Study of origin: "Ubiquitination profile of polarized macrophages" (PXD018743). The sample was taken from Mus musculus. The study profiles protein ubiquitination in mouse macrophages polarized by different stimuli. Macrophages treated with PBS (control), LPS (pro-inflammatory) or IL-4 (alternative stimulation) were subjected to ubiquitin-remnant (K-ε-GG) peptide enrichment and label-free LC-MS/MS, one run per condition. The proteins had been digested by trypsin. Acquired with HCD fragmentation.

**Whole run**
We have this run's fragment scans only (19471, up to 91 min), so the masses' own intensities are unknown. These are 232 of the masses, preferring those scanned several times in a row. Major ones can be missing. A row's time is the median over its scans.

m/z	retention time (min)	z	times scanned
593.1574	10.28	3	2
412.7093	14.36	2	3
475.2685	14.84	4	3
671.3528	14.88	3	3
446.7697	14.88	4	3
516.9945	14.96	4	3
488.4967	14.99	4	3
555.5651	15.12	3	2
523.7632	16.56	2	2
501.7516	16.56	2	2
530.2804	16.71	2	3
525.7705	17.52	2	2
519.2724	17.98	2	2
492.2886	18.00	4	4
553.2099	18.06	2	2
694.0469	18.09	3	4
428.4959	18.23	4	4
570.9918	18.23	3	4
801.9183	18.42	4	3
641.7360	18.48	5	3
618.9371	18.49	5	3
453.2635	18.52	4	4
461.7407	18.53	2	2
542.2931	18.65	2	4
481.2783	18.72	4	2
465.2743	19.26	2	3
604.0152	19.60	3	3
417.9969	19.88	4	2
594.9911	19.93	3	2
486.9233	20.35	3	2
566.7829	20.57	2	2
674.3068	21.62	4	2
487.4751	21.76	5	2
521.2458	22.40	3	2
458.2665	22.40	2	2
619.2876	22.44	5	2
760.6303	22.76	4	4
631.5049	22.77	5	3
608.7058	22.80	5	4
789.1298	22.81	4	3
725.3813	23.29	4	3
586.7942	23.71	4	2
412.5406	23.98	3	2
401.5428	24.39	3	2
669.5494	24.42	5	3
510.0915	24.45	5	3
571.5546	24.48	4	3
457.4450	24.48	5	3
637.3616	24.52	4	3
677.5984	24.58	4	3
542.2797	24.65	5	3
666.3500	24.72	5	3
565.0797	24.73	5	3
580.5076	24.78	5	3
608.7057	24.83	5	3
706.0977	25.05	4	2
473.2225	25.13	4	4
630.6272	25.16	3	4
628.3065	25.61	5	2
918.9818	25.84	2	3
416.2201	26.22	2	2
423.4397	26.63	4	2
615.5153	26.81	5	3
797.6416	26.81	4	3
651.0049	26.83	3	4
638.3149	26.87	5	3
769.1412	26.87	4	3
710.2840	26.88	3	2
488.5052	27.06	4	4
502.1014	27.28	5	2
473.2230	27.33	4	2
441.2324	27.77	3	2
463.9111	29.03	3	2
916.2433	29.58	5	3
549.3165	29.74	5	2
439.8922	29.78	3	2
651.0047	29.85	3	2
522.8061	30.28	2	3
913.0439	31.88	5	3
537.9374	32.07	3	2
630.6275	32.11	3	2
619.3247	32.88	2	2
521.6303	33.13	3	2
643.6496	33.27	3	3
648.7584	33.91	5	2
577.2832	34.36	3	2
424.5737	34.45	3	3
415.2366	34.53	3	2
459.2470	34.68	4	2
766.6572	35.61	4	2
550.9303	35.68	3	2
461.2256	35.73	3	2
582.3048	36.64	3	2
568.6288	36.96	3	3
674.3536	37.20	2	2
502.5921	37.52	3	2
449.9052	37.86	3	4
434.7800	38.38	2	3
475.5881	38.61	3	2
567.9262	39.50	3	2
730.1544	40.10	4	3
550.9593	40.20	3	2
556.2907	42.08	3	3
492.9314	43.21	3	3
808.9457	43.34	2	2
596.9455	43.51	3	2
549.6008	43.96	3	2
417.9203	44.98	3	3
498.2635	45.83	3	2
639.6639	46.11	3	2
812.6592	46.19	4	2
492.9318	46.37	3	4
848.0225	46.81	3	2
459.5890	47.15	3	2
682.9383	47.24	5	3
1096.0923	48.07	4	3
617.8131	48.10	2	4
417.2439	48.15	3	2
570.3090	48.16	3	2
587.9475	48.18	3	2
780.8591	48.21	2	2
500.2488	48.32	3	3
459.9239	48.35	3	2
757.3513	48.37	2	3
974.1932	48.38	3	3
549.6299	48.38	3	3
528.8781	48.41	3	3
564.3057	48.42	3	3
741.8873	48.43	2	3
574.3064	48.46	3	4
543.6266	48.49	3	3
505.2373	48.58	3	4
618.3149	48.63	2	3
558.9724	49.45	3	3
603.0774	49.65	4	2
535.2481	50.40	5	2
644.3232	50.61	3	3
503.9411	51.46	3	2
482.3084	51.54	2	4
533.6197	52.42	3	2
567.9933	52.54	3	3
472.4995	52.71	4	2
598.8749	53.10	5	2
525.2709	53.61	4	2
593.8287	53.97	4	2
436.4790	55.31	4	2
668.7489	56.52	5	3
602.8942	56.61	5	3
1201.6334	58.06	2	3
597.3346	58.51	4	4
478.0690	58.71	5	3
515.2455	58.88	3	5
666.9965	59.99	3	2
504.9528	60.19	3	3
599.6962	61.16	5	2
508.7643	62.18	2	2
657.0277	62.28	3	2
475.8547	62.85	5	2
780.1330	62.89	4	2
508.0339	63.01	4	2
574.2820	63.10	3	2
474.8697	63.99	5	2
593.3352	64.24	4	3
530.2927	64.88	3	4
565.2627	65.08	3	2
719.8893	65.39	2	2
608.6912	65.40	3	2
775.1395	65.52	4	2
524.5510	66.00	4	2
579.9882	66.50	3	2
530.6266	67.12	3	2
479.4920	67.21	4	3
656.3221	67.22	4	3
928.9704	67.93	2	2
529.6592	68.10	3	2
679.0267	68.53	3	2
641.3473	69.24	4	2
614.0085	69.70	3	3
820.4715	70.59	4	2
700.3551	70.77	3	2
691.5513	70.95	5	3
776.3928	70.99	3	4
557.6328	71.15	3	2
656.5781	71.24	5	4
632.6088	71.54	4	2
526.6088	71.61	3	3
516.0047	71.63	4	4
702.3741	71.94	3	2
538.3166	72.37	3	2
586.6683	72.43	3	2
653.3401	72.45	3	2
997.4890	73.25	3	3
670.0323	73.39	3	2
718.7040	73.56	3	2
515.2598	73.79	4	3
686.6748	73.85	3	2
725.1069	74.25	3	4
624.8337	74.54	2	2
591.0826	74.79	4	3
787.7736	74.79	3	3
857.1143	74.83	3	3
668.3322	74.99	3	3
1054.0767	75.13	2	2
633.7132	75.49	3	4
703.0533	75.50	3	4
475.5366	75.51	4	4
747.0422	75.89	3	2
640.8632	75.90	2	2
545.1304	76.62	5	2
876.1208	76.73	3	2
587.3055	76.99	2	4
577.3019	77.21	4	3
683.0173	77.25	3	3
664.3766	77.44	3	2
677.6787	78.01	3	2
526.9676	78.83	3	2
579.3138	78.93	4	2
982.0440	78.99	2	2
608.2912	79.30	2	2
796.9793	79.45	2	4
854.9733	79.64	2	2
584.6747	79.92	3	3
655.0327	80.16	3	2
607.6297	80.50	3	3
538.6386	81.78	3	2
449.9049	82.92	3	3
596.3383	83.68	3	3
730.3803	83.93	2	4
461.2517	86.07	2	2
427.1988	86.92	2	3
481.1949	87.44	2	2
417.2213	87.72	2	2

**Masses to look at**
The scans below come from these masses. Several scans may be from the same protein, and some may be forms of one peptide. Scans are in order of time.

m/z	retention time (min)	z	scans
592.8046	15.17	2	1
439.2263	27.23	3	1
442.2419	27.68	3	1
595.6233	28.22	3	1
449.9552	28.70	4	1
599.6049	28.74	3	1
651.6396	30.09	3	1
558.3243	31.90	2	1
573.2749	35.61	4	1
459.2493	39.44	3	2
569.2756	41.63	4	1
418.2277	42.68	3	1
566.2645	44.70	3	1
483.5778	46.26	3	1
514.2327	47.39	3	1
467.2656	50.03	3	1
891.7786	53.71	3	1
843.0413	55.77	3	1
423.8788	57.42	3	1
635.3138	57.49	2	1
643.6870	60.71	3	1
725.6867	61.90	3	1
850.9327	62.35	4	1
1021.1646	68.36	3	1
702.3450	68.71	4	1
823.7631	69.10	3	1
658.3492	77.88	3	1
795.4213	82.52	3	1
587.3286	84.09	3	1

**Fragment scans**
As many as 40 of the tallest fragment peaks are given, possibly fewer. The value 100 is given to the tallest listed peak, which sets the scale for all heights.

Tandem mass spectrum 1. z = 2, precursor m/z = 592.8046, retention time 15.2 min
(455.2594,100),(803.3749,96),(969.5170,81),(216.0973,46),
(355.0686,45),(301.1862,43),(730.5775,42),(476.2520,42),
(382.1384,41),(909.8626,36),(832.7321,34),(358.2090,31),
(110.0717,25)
Annotation:
mz,ion
301.1862,y3
358.2090,y4
455.2594,y5
969.5170,y9
216.0973,b2
476.2520,y9-H2O^2
Proposed sequence: NTTGK[+114.0429]NPGPGK
P(correct): 0.90

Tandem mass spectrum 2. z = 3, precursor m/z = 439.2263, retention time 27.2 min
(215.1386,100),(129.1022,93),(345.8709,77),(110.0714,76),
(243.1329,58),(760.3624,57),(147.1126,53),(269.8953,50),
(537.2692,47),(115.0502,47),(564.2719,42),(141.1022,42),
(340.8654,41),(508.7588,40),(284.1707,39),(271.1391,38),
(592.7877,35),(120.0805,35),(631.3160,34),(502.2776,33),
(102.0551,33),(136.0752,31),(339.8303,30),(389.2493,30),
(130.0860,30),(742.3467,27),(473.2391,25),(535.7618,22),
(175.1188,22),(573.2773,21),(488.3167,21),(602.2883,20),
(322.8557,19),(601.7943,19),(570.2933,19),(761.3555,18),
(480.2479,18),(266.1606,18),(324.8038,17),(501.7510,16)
Annotation:
mz,ion
147.1126,y1
284.1707,y2
502.2776,y4
631.3160,y5
760.3624,y6
501.7510,y7^2
537.2692,y8^2
601.7943,y9^2
243.1329,b2
129.1022,y1-H2O
130.0860,y1-NH3
266.1606,y2-H2O
742.3467,y6-H2O
592.7877,y9-H2O^2
215.1386,a2
102.0551,immonium E
110.0714,immonium H
120.0805,immonium F
Proposed sequence: LEAK[+114.0429]EEFAHK
P(correct): 0.99

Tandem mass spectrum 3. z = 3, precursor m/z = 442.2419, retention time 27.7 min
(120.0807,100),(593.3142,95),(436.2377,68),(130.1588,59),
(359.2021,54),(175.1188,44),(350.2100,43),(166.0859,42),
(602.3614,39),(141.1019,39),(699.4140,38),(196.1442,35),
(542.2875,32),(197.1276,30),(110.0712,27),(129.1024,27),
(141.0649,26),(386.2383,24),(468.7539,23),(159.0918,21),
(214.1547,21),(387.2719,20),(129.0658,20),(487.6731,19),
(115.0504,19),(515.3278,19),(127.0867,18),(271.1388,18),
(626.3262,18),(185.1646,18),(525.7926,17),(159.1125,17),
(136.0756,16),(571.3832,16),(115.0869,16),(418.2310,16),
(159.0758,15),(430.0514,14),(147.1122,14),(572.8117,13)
Annotation:
mz,ion
175.1188,y1
359.2021,y3
593.3142,y5
418.2310,y6^2
468.7539,y7^2
542.2875,y8^2
214.1547,a2
436.2377,precursor-H2O^3
110.0712,immonium H
120.0807,immonium F
Proposed sequence: QIFTK[+114.0429]PHPSR
P(correct): 0.99

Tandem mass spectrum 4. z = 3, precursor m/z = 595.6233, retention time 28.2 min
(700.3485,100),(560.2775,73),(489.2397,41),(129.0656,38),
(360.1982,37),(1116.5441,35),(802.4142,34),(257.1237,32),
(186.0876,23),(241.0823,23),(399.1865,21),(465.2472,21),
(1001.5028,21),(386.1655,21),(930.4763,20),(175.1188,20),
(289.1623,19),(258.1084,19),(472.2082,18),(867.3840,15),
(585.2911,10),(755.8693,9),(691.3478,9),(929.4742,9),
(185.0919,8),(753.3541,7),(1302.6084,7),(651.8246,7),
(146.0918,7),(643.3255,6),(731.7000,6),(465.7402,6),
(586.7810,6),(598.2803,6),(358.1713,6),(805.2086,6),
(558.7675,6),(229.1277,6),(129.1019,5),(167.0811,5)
Annotation:
mz,ion
175.1188,y1
289.1623,y3
360.1982,y4
489.2397,y5
560.2775,y6
802.4142,y7
930.4763,y8
465.7402,y8^2
1001.5028,y9
1116.5441,y10
558.7675,y10^2
651.8246,y12^2
700.3485,y13^2
129.0656,b2
257.1237,b3
386.1655,b4
472.2082,y5-NH3
691.3478,y13-H2O^2
755.8693,y14-H2O^2
229.1277,a3
358.1713,a4
167.0811,int PS-H2O
185.0919,int PS
186.0876,int GQ
258.1084,int QE
399.1865,int PSVD
598.2803,int PSVDAQ
Proposed sequence: AGQEPSVDAQK[+114.0429]AEAGGR
P(correct): 0.99

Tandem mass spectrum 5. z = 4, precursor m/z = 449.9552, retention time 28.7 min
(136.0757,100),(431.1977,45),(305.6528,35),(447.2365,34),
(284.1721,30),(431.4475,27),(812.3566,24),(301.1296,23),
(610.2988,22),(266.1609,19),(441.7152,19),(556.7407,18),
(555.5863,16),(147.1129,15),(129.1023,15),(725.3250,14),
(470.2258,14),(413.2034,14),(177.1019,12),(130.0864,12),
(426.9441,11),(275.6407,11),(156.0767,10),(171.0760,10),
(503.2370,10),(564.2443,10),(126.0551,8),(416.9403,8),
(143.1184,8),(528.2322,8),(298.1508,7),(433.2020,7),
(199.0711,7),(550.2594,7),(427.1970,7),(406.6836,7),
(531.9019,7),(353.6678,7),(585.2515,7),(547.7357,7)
Annotation:
mz,ion
147.1129,y1
284.1721,y2
447.2365,y3
610.2988,y4
305.6528,y4^2
725.3250,y5
812.3566,y6
406.6836,y6^2
129.1023,y1-H2O
130.0864,y1-NH3
266.1609,y2-H2O
564.2443,y9-NH3^2
199.0711,b2-H2O
528.2322,b9-NH3^2
585.2515,b10-H2O^2
301.1296,int YH
136.0757,immonium Y
Proposed sequence: ESGK[+114.0429]HQGFSDYYHK
P(correct): 0.90

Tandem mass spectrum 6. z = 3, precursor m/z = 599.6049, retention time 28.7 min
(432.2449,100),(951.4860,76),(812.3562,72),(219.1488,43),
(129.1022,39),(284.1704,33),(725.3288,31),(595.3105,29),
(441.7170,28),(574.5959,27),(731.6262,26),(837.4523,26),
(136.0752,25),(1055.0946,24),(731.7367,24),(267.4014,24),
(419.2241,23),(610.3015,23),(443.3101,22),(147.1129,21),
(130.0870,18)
The same neutral mass as scan 5, in a different charge state and at about the same time. The peaks in common include that scan's y1, y2, y4, y5 and y6.
Annotation:
mz,ion
147.1129,y1
284.1704,y2
610.3015,y4
725.3288,y5
812.3562,y6
129.1022,y1-H2O
130.0870,y1-NH3
136.0752,immonium Y
Proposed sequence: ESGK[+114.0429]HQGFSDYYHK
P(correct): 0.90

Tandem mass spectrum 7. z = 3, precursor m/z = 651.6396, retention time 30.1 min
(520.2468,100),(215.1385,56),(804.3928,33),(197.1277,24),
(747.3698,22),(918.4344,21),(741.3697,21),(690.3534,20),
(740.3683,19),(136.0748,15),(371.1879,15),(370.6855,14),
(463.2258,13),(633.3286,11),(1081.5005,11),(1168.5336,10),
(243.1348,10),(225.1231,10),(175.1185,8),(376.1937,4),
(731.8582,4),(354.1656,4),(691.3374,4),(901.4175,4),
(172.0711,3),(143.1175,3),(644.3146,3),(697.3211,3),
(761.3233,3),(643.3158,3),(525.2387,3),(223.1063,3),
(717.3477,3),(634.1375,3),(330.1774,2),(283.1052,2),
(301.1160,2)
Annotation:
mz,ion
175.1185,y1
376.1937,y3
463.2258,y4
520.2468,y5
633.3286,y6
690.3534,y7
747.3698,y8
804.3928,y9
918.4344,y10
1081.5005,y11
1168.5336,y12
243.1348,b2
901.4175,y10-NH3
697.3211,y13-NH3^2
225.1231,b2-H2O
354.1656,b3-H2O
215.1385,a2
172.0711,int GN
283.1052,int EGN-H2O
301.1160,int EGN
330.1774,int K[+114.0429]S
136.0748,immonium Y
Proposed sequence: EIEGNK[+114.0429]SYNGGGIGSSNR
P(correct): 0.99

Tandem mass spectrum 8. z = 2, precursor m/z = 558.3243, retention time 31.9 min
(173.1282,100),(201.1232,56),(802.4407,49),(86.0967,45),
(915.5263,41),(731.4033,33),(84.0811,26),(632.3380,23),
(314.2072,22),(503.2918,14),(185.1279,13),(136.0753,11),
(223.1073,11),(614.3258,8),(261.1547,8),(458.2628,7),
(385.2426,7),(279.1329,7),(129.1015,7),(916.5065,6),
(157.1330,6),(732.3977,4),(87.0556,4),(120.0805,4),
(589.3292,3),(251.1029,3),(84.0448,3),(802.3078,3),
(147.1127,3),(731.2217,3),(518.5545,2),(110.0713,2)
Annotation:
mz,ion
147.1127,y1
261.1547,y2
503.2918,y3
632.3380,y4
731.4033,y5
802.4407,y6
915.5263,y7
458.2628,y7^2
201.1232,b2
314.2072,b3
385.2426,b4
129.1015,y1-H2O
614.3258,y4-H2O
173.1282,a2
157.1330,int LA-CO
185.1279,int LA
84.0448,immonium E-H2O
84.0811,immonium K-NH3
86.0967,immonium L/I
87.0556,immonium N
Proposed sequence: SILAVEK[+114.0429]NK
P(correct): 0.99

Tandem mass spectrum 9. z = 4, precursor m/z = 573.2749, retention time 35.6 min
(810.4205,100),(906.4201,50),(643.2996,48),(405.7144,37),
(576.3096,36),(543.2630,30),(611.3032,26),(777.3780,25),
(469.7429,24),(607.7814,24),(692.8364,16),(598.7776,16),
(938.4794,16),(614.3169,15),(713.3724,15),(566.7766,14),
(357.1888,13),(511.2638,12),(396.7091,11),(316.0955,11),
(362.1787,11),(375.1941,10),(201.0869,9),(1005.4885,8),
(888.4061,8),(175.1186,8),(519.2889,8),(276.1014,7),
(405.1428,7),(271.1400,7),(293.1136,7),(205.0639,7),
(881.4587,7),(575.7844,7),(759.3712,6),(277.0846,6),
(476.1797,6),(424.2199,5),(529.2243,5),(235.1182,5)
Annotation:
mz,ion
175.1186,y1
519.2889,y5
576.3096,y6
713.3724,y7
357.1888,y7^2
810.4205,y8
405.7144,y8^2
881.4587,y9
938.4794,y10
469.7429,y10^2
543.2630,y11^2
607.7814,y12^2
643.2996,y13^2
692.8364,y14^2
614.3169,b4
777.3780,b5
906.4201,b6
1005.4885,b7
396.7091,y8-H2O^2
511.2638,y11-CH4SO^2
575.7844,y12-CH4SO^2
598.7776,y12-H2O^2
611.3032,y13-CH4SO^2
759.3712,b5-H2O
888.4061,b6-H2O
201.0869,int AE
205.0639,int M[+15.9949]G
235.1182,int PH
276.1014,int M[+15.9949]GA
277.0846,int EM[+15.9949]
293.1136,int EY
405.1428,int AEM[+15.9949]G
Proposed sequence: IK[+114.0429]EEYEVAEM[+15.9949]GAPHGSASVR
P(correct): 0.99

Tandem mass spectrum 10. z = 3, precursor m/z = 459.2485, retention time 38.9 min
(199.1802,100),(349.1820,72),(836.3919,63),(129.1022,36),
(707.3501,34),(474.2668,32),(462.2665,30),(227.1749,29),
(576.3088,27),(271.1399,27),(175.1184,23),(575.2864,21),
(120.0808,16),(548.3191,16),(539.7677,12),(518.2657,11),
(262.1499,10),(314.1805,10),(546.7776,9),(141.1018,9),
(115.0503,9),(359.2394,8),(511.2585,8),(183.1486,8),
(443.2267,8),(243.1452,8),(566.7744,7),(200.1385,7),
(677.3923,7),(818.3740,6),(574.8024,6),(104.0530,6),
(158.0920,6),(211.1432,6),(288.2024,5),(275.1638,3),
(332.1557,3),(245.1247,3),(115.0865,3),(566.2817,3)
Annotation:
mz,ion
175.1184,y1
262.1499,y2
349.1820,y3
462.2665,y4
576.3088,y5
707.3501,y6
836.3919,y7
539.7677,y8^2
575.2864,y9^2
227.1749,b2
158.0920,y1-NH3
245.1247,y2-NH3
332.1557,y3-NH3
818.3740,y7-H2O
566.2817,y9-H2O^2
566.7744,y9-NH3^2
199.1802,a2
314.1805,int AK[+114.0429]
443.2267,int AK[+114.0429]E
104.0530,immonium M
Proposed sequence: LIAK[+114.0429]EMNISSR
P(correct): 0.99

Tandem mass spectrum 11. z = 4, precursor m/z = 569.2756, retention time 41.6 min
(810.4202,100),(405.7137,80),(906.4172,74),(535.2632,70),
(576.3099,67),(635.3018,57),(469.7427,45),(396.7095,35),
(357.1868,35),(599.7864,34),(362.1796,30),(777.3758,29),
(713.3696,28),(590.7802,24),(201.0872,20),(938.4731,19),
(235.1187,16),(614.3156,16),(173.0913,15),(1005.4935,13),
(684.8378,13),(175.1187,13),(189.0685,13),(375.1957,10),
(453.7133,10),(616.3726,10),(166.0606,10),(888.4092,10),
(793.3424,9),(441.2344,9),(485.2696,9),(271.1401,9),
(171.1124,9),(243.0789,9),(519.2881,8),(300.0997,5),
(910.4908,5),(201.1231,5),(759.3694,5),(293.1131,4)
Relative to scan 9, this peptide measures about 16.00 Da lighter. Recurring here: scan 9's y5, y6, y7, y7^2, y8, y8^2, y10 and y10^2. Shifted by that mass, divided by the ion's charge: that scan's y11^2 to 535.2632, y12^2 to 599.7864, y13^2 to 635.3018, y14^2 to 684.8378.
Annotation:
mz,ion
175.1187,y1
519.2881,y5
576.3099,y6
713.3696,y7
357.1868,y7^2
810.4202,y8
405.7137,y8^2
441.2344,y9^2
938.4731,y10
469.7427,y10^2
535.2632,y11^2
599.7864,y12^2
635.3018,y13^2
684.8378,y14^2
485.2696,b3
614.3156,b4
777.3758,b5
906.4172,b6
453.7133,b6^2
1005.4935,b7
396.7095,y8-H2O^2
590.7802,y12-H2O^2
759.3694,b5-H2O
888.4092,b6-H2O
171.1124,int VA
173.0913,int AE-CO
189.0685,int MG
201.0872,int AE
235.1187,int PH
293.1131,int EY
Proposed sequence: IK[+114.0429]EEYEVAEMGAPHGSASVR
P(correct): 0.99

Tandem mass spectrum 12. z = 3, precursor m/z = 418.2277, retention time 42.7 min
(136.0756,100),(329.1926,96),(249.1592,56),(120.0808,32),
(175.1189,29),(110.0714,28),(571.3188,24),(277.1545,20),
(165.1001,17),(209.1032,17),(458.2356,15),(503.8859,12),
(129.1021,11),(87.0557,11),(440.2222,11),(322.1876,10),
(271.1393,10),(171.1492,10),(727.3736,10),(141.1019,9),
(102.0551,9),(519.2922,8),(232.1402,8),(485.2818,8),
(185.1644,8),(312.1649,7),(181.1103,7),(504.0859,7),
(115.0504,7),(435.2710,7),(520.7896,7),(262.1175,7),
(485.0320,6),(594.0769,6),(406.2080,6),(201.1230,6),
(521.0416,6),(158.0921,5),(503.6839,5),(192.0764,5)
Annotation:
mz,ion
175.1189,y1
232.1402,y2
329.1926,y3
165.1001,y3^2
458.2356,y4
571.3188,y5
277.1545,b2
440.2222,b3
158.0921,y1-NH3
312.1649,y3-NH3
249.1592,a2
406.2080,int YK[+114.0429]
519.2922,int LYK[+114.0429]
102.0551,immonium E
136.0756,immonium Y
Proposed sequence: YLYK[+114.0429]LEPGR
P(correct): 0.99

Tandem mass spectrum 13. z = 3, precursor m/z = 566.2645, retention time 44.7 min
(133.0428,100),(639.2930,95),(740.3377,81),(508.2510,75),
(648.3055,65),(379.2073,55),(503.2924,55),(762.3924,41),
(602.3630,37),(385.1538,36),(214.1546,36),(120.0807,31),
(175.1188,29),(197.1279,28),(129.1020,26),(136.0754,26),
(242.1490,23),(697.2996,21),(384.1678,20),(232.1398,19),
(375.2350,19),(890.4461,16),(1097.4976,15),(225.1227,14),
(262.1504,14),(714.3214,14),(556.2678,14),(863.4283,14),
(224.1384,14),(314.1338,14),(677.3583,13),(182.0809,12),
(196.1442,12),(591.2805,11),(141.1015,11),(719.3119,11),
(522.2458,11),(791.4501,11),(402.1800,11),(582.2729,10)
Annotation:
mz,ion
175.1188,y1
232.1398,y2
379.2073,y3
508.2510,y4
639.2930,y5
740.3377,y6
1097.4976,y8
648.3055,y10^2
242.1490,b2
402.1800,b3
719.3119,y11-H2O^2
224.1384,b2-H2O
225.1227,b2-NH3
384.1678,b3-H2O
385.1538,b3-NH3
582.2729,b5-H2O
697.2996,b6-H2O
214.1546,a2
314.1338,int PTD
556.2678,int PTDK[+114.0429]
120.0807,immonium F
133.0428,immonium C(cam)
Proposed sequence: QLC[+57.0215]PTDK[+114.0429]TMEFGR
P(correct): 0.99

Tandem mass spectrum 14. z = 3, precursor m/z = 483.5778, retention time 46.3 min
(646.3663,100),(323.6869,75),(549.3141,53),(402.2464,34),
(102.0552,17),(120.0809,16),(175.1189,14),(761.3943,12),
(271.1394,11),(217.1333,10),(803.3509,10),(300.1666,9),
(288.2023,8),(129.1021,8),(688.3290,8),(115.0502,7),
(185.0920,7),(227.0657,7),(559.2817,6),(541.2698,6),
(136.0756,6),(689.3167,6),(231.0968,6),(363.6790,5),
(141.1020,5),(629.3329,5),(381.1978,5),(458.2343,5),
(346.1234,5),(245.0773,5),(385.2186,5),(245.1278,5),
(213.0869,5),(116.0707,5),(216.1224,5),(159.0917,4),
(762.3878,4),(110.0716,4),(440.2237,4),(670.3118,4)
Annotation:
mz,ion
175.1189,y1
288.2023,y2
402.2464,y3
549.3141,y4
646.3663,y5
323.6869,y5^2
761.3943,y6
381.1978,y6^2
300.1666,b2
458.2343,b4
559.2817,b5
688.3290,b6
803.3509,b7
385.2186,y3-NH3
629.3329,y5-NH3
440.2237,b4-H2O
541.2698,b5-H2O
271.1394,b5-H2O^2
670.3118,b6-H2O
185.0920,int DP-CO
213.0869,int DP
217.1333,int PF-CO
227.0657,int ED-H2O
231.0968,int TE
245.0773,int ED
245.1278,int PF
346.1234,int TED
102.0552,immonium E
120.0809,immonium F
Proposed sequence: GK[+114.0429]GTTEDPFNLR
P(correct): 0.99

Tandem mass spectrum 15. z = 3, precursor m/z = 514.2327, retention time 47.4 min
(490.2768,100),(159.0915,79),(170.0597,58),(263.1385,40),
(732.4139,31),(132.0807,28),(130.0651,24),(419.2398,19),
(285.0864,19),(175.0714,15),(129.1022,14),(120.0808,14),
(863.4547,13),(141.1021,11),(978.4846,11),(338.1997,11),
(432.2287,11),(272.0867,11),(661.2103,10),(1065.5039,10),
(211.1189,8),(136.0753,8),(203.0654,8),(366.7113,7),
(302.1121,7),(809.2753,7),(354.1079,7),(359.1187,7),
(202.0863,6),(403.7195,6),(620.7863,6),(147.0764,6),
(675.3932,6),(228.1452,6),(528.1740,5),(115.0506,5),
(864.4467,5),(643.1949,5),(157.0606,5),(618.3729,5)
Annotation:
mz,ion
263.1385,y2
419.2398,y3
490.2768,y4
732.4139,y5
366.7113,y5^2
863.4547,y6
432.2287,y6^2
978.4846,y7
1065.5039,y8
302.1121,b2
809.2753,b7
147.0764,int SS-CO
157.0606,int SS-H2O
175.0714,int SS
203.0654,int DS
228.1452,int AR
120.0808,immonium F
159.0915,immonium W
Proposed sequence: WDSSSDMK[+114.0429]ARPF
P(correct): 0.99

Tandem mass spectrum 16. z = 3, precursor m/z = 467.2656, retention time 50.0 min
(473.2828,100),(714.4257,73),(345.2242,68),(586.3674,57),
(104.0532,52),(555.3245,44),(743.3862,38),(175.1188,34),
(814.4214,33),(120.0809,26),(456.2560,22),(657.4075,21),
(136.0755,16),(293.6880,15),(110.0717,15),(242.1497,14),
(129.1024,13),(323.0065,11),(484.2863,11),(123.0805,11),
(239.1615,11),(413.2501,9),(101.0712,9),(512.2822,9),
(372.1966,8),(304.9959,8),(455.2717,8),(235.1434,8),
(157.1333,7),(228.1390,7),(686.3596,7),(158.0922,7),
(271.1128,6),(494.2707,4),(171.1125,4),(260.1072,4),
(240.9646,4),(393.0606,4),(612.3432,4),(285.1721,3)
Annotation:
mz,ion
175.1188,y1
345.2242,y3
473.2828,y4
586.3674,y5
293.6880,y5^2
657.4075,y6
714.4257,y7
494.2707,y10^2
413.2501,b3
484.2863,b4
555.3245,b5
686.3596,b6
743.3862,b7
372.1966,b7^2
814.4214,b8
158.0922,y1-NH3
455.2717,y4-H2O
456.2560,y4-NH3
285.1721,y5-NH3^2
171.1125,int VA
242.1497,int LQ
260.1072,int AMG
101.0712,immonium Q
104.0532,immonium M
Proposed sequence: AK[+114.0429]VAAMGALQGLR
P(correct): 0.98

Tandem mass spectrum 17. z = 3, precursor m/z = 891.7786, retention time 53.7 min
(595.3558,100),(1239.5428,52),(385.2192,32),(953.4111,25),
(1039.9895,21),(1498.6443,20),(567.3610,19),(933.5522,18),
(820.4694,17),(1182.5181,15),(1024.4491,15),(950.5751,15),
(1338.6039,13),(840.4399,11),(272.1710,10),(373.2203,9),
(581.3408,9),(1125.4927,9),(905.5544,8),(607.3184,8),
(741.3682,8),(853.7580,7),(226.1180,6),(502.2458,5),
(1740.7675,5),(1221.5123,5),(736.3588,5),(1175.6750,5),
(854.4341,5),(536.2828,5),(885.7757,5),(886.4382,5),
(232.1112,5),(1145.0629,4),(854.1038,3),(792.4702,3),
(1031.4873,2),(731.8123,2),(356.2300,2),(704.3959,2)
Annotation:
mz,ion
272.1710,y2
373.2203,y3
536.2828,y4
607.3184,y5
736.3588,y6
953.4111,y8
1024.4491,y9
1125.4927,y10
1182.5181,y11
1239.5428,y12
1338.6039,y13
1498.6443,y14
1740.7675,y15
1039.9895,y18^2
1145.0629,y20^2
385.2192,b3
595.3558,b5
820.4694,b7
933.5522,b8
1175.6750,b9
1221.5123,y12-H2O
1031.4873,y18-NH3^2
567.3610,a5
792.4702,a7
905.5544,a8
885.7757,precursor-H2O^3
226.1180,int PQ
356.2300,int LK[+114.0429]
502.2458,int K[+114.0429]C[+57.0215]V
581.3408,int PQLK[+114.0429]
741.3682,int PQLK[+114.0429]C[+57.0215]
840.4399,int PQLK[+114.0429]C[+57.0215]V
Proposed sequence: RLDPIPQLK[+114.0429]C[+57.0215]VGGTAGC[+57.0215]EAYTPR
P(correct): 0.99

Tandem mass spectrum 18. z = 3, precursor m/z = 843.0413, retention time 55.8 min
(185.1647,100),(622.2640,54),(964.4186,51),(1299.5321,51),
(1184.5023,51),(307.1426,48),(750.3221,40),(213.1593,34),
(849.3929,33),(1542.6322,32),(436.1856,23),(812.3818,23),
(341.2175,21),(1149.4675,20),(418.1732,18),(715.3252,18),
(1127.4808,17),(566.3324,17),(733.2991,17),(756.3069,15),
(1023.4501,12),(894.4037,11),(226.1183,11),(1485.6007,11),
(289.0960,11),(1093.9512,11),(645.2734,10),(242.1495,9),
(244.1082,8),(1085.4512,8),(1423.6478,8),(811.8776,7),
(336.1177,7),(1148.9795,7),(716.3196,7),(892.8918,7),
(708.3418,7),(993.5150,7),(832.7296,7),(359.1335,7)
Annotation:
mz,ion
307.1426,y2
436.1856,y3
622.2640,y4
750.3221,y5
849.3929,y6
964.4186,y7
1127.4808,y8
1184.5023,y9
1299.5321,y10
1485.6007,y11
1542.6322,y12
892.8918,y13^2
1093.9512,y16^2
213.1593,b2
341.2175,b3
418.1732,y3-H2O
733.2991,y5-NH3
1148.9795,y17-H2O^2
1149.4675,y17-NH3^2
185.1647,a2
242.1495,int IQ
244.1082,int GW
289.0960,int QC[+57.0215]
336.1177,int DGY
359.1335,int GWD
645.2734,int C[+57.0215]QNK[+114.0429]
Proposed sequence: VIQC[+57.0215]QNK[+114.0429]GWDGYDVQWEC[+57.0215]K
P(correct): 0.99

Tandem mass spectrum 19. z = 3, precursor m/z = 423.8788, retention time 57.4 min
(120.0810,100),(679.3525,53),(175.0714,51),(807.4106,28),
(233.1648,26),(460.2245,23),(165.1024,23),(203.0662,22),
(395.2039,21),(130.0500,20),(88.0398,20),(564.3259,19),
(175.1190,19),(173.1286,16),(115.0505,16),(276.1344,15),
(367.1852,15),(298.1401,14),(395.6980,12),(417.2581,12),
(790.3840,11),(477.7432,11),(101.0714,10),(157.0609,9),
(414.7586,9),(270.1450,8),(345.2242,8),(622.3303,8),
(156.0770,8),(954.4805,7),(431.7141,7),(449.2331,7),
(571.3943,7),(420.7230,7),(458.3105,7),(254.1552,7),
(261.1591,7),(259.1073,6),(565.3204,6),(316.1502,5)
Annotation:
mz,ion
175.1190,y1
417.2581,y2
564.3259,y3
679.3525,y4
807.4106,y5
954.4805,y6
477.7432,y6^2
203.0662,b2
316.1502,b3
790.3840,y5-NH3
395.2039,y5-H2O^2
395.6980,y5-NH3^2
298.1401,b3-H2O
88.0398,a1
175.0714,a2
233.1648,int LF-CO
261.1591,int LF
276.1344,int FQ
101.0714,immonium Q
120.0810,immonium F
Proposed sequence: DSLFQDFK[+114.0429]R
P(correct): 0.99

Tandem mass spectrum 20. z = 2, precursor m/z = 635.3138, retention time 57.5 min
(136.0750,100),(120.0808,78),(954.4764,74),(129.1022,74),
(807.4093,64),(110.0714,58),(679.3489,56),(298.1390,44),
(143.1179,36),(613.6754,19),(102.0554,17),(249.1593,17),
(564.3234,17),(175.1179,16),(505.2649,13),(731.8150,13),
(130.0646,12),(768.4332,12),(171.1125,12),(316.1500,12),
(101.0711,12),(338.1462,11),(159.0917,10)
The same neutral mass as scan 19, at another charge and at about the same time. The peaks in common include that scan's b3, y1, y3, y4, y5 and y6.
Annotation:
mz,ion
175.1179,y1
564.3234,y3
679.3489,y4
807.4093,y5
954.4764,y6
316.1500,b3
298.1390,b3-H2O
101.0711,immonium Q
120.0808,immonium F
Proposed sequence: DSLFQDFK[+114.0429]R
P(correct): 0.99

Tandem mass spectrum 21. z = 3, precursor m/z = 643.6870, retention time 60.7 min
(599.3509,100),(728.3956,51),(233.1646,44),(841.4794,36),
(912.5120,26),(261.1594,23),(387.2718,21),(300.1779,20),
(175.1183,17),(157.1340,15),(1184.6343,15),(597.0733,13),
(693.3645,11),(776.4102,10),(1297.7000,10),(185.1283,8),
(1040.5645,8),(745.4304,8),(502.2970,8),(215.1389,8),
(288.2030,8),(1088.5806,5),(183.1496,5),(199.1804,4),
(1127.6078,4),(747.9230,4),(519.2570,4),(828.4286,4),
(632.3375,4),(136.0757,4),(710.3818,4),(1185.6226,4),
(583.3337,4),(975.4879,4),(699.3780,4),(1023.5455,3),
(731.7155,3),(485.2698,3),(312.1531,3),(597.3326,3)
Annotation:
mz,ion
175.1183,y1
288.2030,y2
387.2718,y3
502.2970,y4
599.3509,y5
300.1779,y5^2
728.3956,y6
841.4794,y7
912.5120,y8
1040.5645,y9
1127.6078,y10
1184.6343,y11
1297.7000,y12
261.1594,b2
632.3375,b4
745.4304,b5
1088.5806,b9
485.2698,y4-NH3
710.3818,y6-H2O
1023.5455,y9-NH3
233.1646,a2
157.1340,int AI-CO
185.1283,int AI
312.1531,int PDV
519.2570,int FEK[+114.0429]
Proposed sequence: IFEK[+114.0429]LGSQAIEPDVLR
P(correct): 0.99

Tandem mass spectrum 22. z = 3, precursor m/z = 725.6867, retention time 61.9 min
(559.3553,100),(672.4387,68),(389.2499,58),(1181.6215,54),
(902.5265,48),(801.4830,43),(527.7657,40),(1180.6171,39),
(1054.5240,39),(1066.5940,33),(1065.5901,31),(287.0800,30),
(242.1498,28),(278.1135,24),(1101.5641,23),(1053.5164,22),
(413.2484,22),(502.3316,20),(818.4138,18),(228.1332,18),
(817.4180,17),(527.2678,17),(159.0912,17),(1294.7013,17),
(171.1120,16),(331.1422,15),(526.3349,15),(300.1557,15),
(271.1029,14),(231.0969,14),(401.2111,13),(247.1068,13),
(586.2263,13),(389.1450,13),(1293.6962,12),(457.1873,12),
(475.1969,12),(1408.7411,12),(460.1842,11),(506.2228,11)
Annotation:
mz,ion
389.2499,y2
502.3316,y3
559.3553,y4
672.4387,y5
801.4830,y6
902.5265,y7
1065.5901,y8
1180.6171,y9
1293.6962,y10
475.1969,b5
287.0800,b3-H2O
457.1873,b5-H2O
586.2263,b6-H2O
171.1120,int GL
228.1332,int NL
231.0969,int TE
278.1135,int YN
300.1557,int GLE
331.1422,int C[+57.0215]GL
413.2484,int GLK[+114.0429]
460.1842,int C[+57.0215]GLE
506.2228,int YNLD
526.3349,int LGLK[+114.0429]
1066.5940,y8 13C
1181.6215,y9 13C
1294.7013,y10 13C
Proposed sequence: GSC[+57.0215]GLEYNLDYTELGLK[+114.0429]K with an M+1 precursor
P(correct): 0.98

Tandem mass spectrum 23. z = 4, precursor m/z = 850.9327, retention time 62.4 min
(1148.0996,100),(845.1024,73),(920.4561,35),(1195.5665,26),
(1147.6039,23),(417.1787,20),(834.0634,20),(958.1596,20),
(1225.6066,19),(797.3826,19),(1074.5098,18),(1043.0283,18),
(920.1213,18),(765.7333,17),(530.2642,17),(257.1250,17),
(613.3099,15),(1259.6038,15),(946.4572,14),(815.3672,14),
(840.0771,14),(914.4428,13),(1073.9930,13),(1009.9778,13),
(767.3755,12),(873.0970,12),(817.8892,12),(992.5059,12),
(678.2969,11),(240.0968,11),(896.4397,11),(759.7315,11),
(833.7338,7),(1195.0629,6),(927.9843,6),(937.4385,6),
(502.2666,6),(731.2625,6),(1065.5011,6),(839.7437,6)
Annotation:
mz,ion
678.2969,y7
815.3672,y8
914.4428,y9
1225.6066,y12
613.3099,y12^2
767.3755,y15^2
817.8892,y16^2
1009.9778,y19^2
1073.9930,y20^2
1195.0629,y21^2
839.7437,y22^3
896.4397,y24^3
920.1213,y25^3
417.1787,b4
530.2642,b5
937.4385,y18-NH3^2
1065.5011,y20-NH3^2
502.2666,a5
257.1250,int AGAG
840.0771,y22^3 13C
920.4561,y25^3 13C
Proposed sequence: GMIDLIAAVQK[+114.0429]QQQQTGNHPITVHC[+57.0215]SAGAGR
P(correct): 0.90

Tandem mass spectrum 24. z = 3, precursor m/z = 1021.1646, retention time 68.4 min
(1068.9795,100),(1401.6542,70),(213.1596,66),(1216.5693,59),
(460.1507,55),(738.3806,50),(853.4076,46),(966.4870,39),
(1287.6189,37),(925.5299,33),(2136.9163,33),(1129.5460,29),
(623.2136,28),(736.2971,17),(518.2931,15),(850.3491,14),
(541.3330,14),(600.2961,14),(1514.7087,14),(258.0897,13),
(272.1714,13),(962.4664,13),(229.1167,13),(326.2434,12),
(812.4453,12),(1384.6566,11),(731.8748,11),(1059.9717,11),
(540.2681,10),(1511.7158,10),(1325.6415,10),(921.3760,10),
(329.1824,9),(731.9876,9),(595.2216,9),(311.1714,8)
Annotation:
mz,ion
518.2931,y3
738.3806,y5
853.4076,y6
966.4870,y7
1129.5460,y8
1216.5693,y9
1287.6189,y10
1401.6542,y11
2136.9163,y17
1068.9795,y17^2
213.1596,b2
326.2434,b3
541.3330,b5
812.4453,b8
925.5299,b9
1384.6566,b13
1059.9717,y17-H2O^2
229.1167,int ID
258.0897,int PC[+57.0215]
311.1714,int LSQ-H2O
329.1824,int LSQ
460.1507,int PC[+57.0215]SD
623.2136,int PC[+57.0215]SDY
736.2971,int PC[+57.0215]SDYI
Proposed sequence: VILSQVDGIPC[+57.0215]SDYINASYIDGYK[+114.0429]EK
P(correct): 0.99

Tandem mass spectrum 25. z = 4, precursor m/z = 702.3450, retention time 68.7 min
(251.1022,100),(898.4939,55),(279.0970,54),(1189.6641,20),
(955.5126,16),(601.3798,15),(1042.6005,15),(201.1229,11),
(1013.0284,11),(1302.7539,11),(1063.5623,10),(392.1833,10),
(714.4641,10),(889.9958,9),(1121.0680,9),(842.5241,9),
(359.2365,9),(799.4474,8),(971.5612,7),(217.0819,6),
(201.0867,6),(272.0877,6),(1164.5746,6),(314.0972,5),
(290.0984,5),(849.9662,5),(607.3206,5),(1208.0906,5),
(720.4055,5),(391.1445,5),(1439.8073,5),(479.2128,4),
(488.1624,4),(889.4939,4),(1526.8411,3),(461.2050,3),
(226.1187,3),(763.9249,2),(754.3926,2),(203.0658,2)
Annotation:
mz,ion
359.2365,y3
601.3798,y4
714.4641,y5
842.5241,y6
971.5612,y7
1042.6005,y8
1189.6641,y9
1302.7539,y10
1439.8073,y11
720.4055,y11^2
1526.8411,y12
763.9249,y12^2
799.4474,y13^2
849.9662,y14^2
898.4939,y15^2
955.5126,y16^2
1013.0284,y17^2
1063.5623,y18^2
1121.0680,y19^2
1164.5746,y20^2
1208.0906,y21^2
279.0970,b2
392.1833,b3
479.2128,b4
889.4939,y15-H2O^2
461.2050,b4-H2O
251.1022,a2
201.0867,int AE
201.1229,int LS
203.0658,int SD
217.0819,int DT
272.0877,int SSD-H2O
290.0984,int SSD
391.1445,int SSDT
607.3206,int PTASHL
Proposed sequence: DYLSSDTDNPTASHLFAEQLK[+114.0429]ALR
P(correct): 0.99

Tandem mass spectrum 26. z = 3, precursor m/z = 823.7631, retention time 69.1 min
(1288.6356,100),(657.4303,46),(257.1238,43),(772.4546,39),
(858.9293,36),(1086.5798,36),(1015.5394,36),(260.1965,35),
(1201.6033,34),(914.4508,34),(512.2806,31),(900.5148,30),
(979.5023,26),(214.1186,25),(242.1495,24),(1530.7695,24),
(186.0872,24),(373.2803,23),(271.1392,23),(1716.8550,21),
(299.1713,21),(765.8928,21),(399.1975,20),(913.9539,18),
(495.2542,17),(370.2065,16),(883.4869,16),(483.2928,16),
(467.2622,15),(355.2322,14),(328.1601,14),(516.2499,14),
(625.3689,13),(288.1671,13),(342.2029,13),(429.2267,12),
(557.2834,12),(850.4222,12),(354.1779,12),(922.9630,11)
Annotation:
mz,ion
260.1965,y2
373.2803,y3
657.4303,y6
772.4546,y7
900.5148,y8
1015.5394,y9
1086.5798,y10
1201.6033,y11
1288.6356,y12
1530.7695,y13
765.8928,y13^2
1716.8550,y14
858.9293,y14^2
922.9630,y15^2
979.5023,y16^2
214.1186,b3
271.1392,b4
399.1975,b5
512.2806,b6
625.3689,b7
883.4869,y8-NH3
850.4222,y14-NH3^2
913.9539,y15-H2O^2
914.4508,y15-NH3^2
495.2542,b6-NH3
186.0872,int GQ
242.1495,int QL
257.1238,int AGQ
299.1713,int GQL
328.1601,int AAGQ
355.2322,int QLL
370.2065,int AGQL
429.2267,int WK[+114.0429]
483.2928,int QLLQ
557.2834,int QWK[+114.0429]
Proposed sequence: AAAGQLLQWK[+114.0429]SDADQDGNLLLK
P(correct): 0.99

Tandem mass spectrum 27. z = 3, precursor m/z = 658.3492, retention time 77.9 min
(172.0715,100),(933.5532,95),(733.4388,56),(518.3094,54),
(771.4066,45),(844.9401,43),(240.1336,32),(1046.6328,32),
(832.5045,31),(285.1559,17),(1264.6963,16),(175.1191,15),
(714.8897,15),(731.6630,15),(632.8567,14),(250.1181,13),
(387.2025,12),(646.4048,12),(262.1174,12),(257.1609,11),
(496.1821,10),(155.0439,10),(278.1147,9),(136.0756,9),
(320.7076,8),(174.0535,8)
Annotation:
mz,ion
175.1191,y1
518.3094,y4
646.4048,y5
733.4388,y6
832.5045,y7
933.5532,y8
1046.6328,y9
1264.6963,y10
632.8567,y10^2
771.4066,y12^2
844.9401,y13^2
172.0715,b2
285.1559,b3
155.0439,b2-NH3
257.1609,a3
250.1181,int NY-CO
262.1174,int FN
278.1147,int NY
496.1821,int NYW[+31.9898]
136.0756,immonium Y
Proposed sequence: GNIFNYW[+31.9898]ITVSKPVFR
P(correct): 0.90

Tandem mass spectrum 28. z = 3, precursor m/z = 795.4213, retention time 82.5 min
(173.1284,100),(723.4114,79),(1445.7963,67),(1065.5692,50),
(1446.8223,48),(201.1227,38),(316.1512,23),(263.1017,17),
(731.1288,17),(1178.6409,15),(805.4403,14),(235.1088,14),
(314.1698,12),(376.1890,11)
Annotation:
mz,ion
1065.5692,y9
1178.6409,y10
1445.7963,y13
723.4114,y13^2
201.1227,b2
316.1512,b3
173.1284,a2
235.1088,int AY
263.1017,int DF
314.1698,int LEA
376.1890,int DFL
Proposed sequence: TVDFLEAYPGILGQK[+114.0429]FLGSSK
P(correct): 0.60
Close rivals: TVDFLEAYPGILGQKFLGSSK[+114.0429] [0.30]
The fragments leave the site open.

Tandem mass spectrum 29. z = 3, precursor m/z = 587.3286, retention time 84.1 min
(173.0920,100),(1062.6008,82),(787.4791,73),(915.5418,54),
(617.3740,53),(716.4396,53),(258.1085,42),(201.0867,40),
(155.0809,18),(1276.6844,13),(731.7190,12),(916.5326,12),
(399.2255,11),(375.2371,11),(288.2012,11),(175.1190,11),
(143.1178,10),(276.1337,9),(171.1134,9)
Annotation:
mz,ion
175.1190,y1
288.2012,y2
375.2371,y3
617.3740,y4
716.4396,y5
787.4791,y6
915.5418,y7
1062.6008,y8
1276.6844,y10
201.0867,b2
258.1085,b3
173.0920,a2
143.1178,int GL-CO
171.1134,int GL
276.1337,int FQ
399.2255,int GLLD
Proposed sequence: AEGLLDVFQAVK[+114.0429]SLR
P(correct): 0.99

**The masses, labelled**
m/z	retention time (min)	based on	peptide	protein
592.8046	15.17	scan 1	NTTGK[+114.0429]NPGPGK	Wdfy4
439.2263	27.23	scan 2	LEAK[+114.0429]EEFAHK	Clcn5
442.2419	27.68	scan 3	QIFTK[+114.0429]PHPSR	Wdfy4
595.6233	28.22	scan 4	AGQEPSVDAQK[+114.0429]AEAGGR	Wdfy4
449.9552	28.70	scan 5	ESGK[+114.0429]HQGFSDYYHK	Saraf
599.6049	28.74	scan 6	ESGK[+114.0429]HQGFSDYYHK	Saraf
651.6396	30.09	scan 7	EIEGNK[+114.0429]SYNGGGIGSSNR	Clcn5
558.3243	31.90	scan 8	SILAVEK[+114.0429]NK	Wdfy4
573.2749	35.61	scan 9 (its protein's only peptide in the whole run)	IK[+114.0429]EEYEVAEM[+15.9949]GAPHGSASVR	Ifitm3 (rests on one peptide)
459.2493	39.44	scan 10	LIAK[+114.0429]EMNISSR	Wdfy4
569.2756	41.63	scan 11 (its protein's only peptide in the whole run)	IK[+114.0429]EEYEVAEMGAPHGSASVR	Ifitm3 (rests on one peptide)
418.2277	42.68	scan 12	YLYK[+114.0429]LEPGR	Myo1g
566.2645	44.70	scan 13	QLC[+57.0215]PTDK[+114.0429]TMEFGR	Myo1g
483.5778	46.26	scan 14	GK[+114.0429]GTTEDPFNLR	Wdfy4
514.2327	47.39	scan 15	WDSSSDMK[+114.0429]ARPF	Wdfy4
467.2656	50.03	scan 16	AK[+114.0429]VAAMGALQGLR	Myo1g
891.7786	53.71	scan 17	RLDPIPQLK[+114.0429]C[+57.0215]VGGTAGC[+57.0215]EAYTPR	Saraf
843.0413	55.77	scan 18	VIQC[+57.0215]QNK[+114.0429]GWDGYDVQWEC[+57.0215]K	Saraf
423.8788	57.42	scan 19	DSLFQDFK[+114.0429]R	Myo1g
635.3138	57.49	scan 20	DSLFQDFK[+114.0429]R	Myo1g
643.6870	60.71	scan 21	IFEK[+114.0429]LGSQAIEPDVLR	Wdfy4
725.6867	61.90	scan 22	GSC[+57.0215]GLEYNLDYTELGLK[+114.0429]K with an M+1 precursor	Saraf
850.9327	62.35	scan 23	GMIDLIAAVQK[+114.0429]QQQQTGNHPITVHC[+57.0215]SAGAGR	Ptpre
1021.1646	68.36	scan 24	VILSQVDGIPC[+57.0215]SDYINASYIDGYK[+114.0429]EK	Ptpre
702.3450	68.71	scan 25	DYLSSDTDNPTASHLFAEQLK[+114.0429]ALR	Myo1g
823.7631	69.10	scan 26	AAAGQLLQWK[+114.0429]SDADQDGNLLLK	Wdfy4
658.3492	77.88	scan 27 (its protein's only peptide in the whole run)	GNIFNYW[+31.9898]ITVSKPVFR	Tmem126a (rests on one peptide)
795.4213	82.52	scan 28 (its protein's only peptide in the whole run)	TVDFLEAYPGILGQK[+114.0429]FLGSSK (site uncertain)	Acox3 (rests on one peptide)
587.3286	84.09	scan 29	AEGLLDVFQAVK[+114.0429]SLR	Ptpre

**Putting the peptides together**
- Scans 1, 3, 4, 8, 10, 14, 15, 21 and 26: 9 peptides of WD repeat- and FYVE domain-containing protein 4 (Wdfy4, E9Q2M9). These scans cover residues 121-142, 731-742, 790-806, 907-922, 1307-1317, 2516-2527, 2810-2830 and 2885-2893 of its 3183 residues.
- Scans 2 and 7: 2 peptides of H(+)/Cl(-) exchange transporter 5 (Clcn5, Q9WVD4). These scans cover residues 52-69 and 640-649 of its 816 residues.
- Scans 5, 6, 17, 18 and 22: 4 peptides of Store-operated calcium entry-associated regulatory factor (Saraf, Q8R3Q0). These scans cover residues 58-99, 129-146 and 149-162 of its 334 residues.
- Scans 12, 13, 16, 19, 20 and 25: 5 peptides of Unconventional myosin-Ig (Myo1g, Q5SUA5). These scans cover residues 507-519, 543-551, 820-832, 844-867 and 901-909 of its 1024 residues.
- Scans 23, 24 and 29: 3 peptides of Receptor-type tyrosine-protein phosphatase epsilon (Ptpre, P49446). These scans cover residues 175-200, 605-635 and 651-665 of its 699 residues.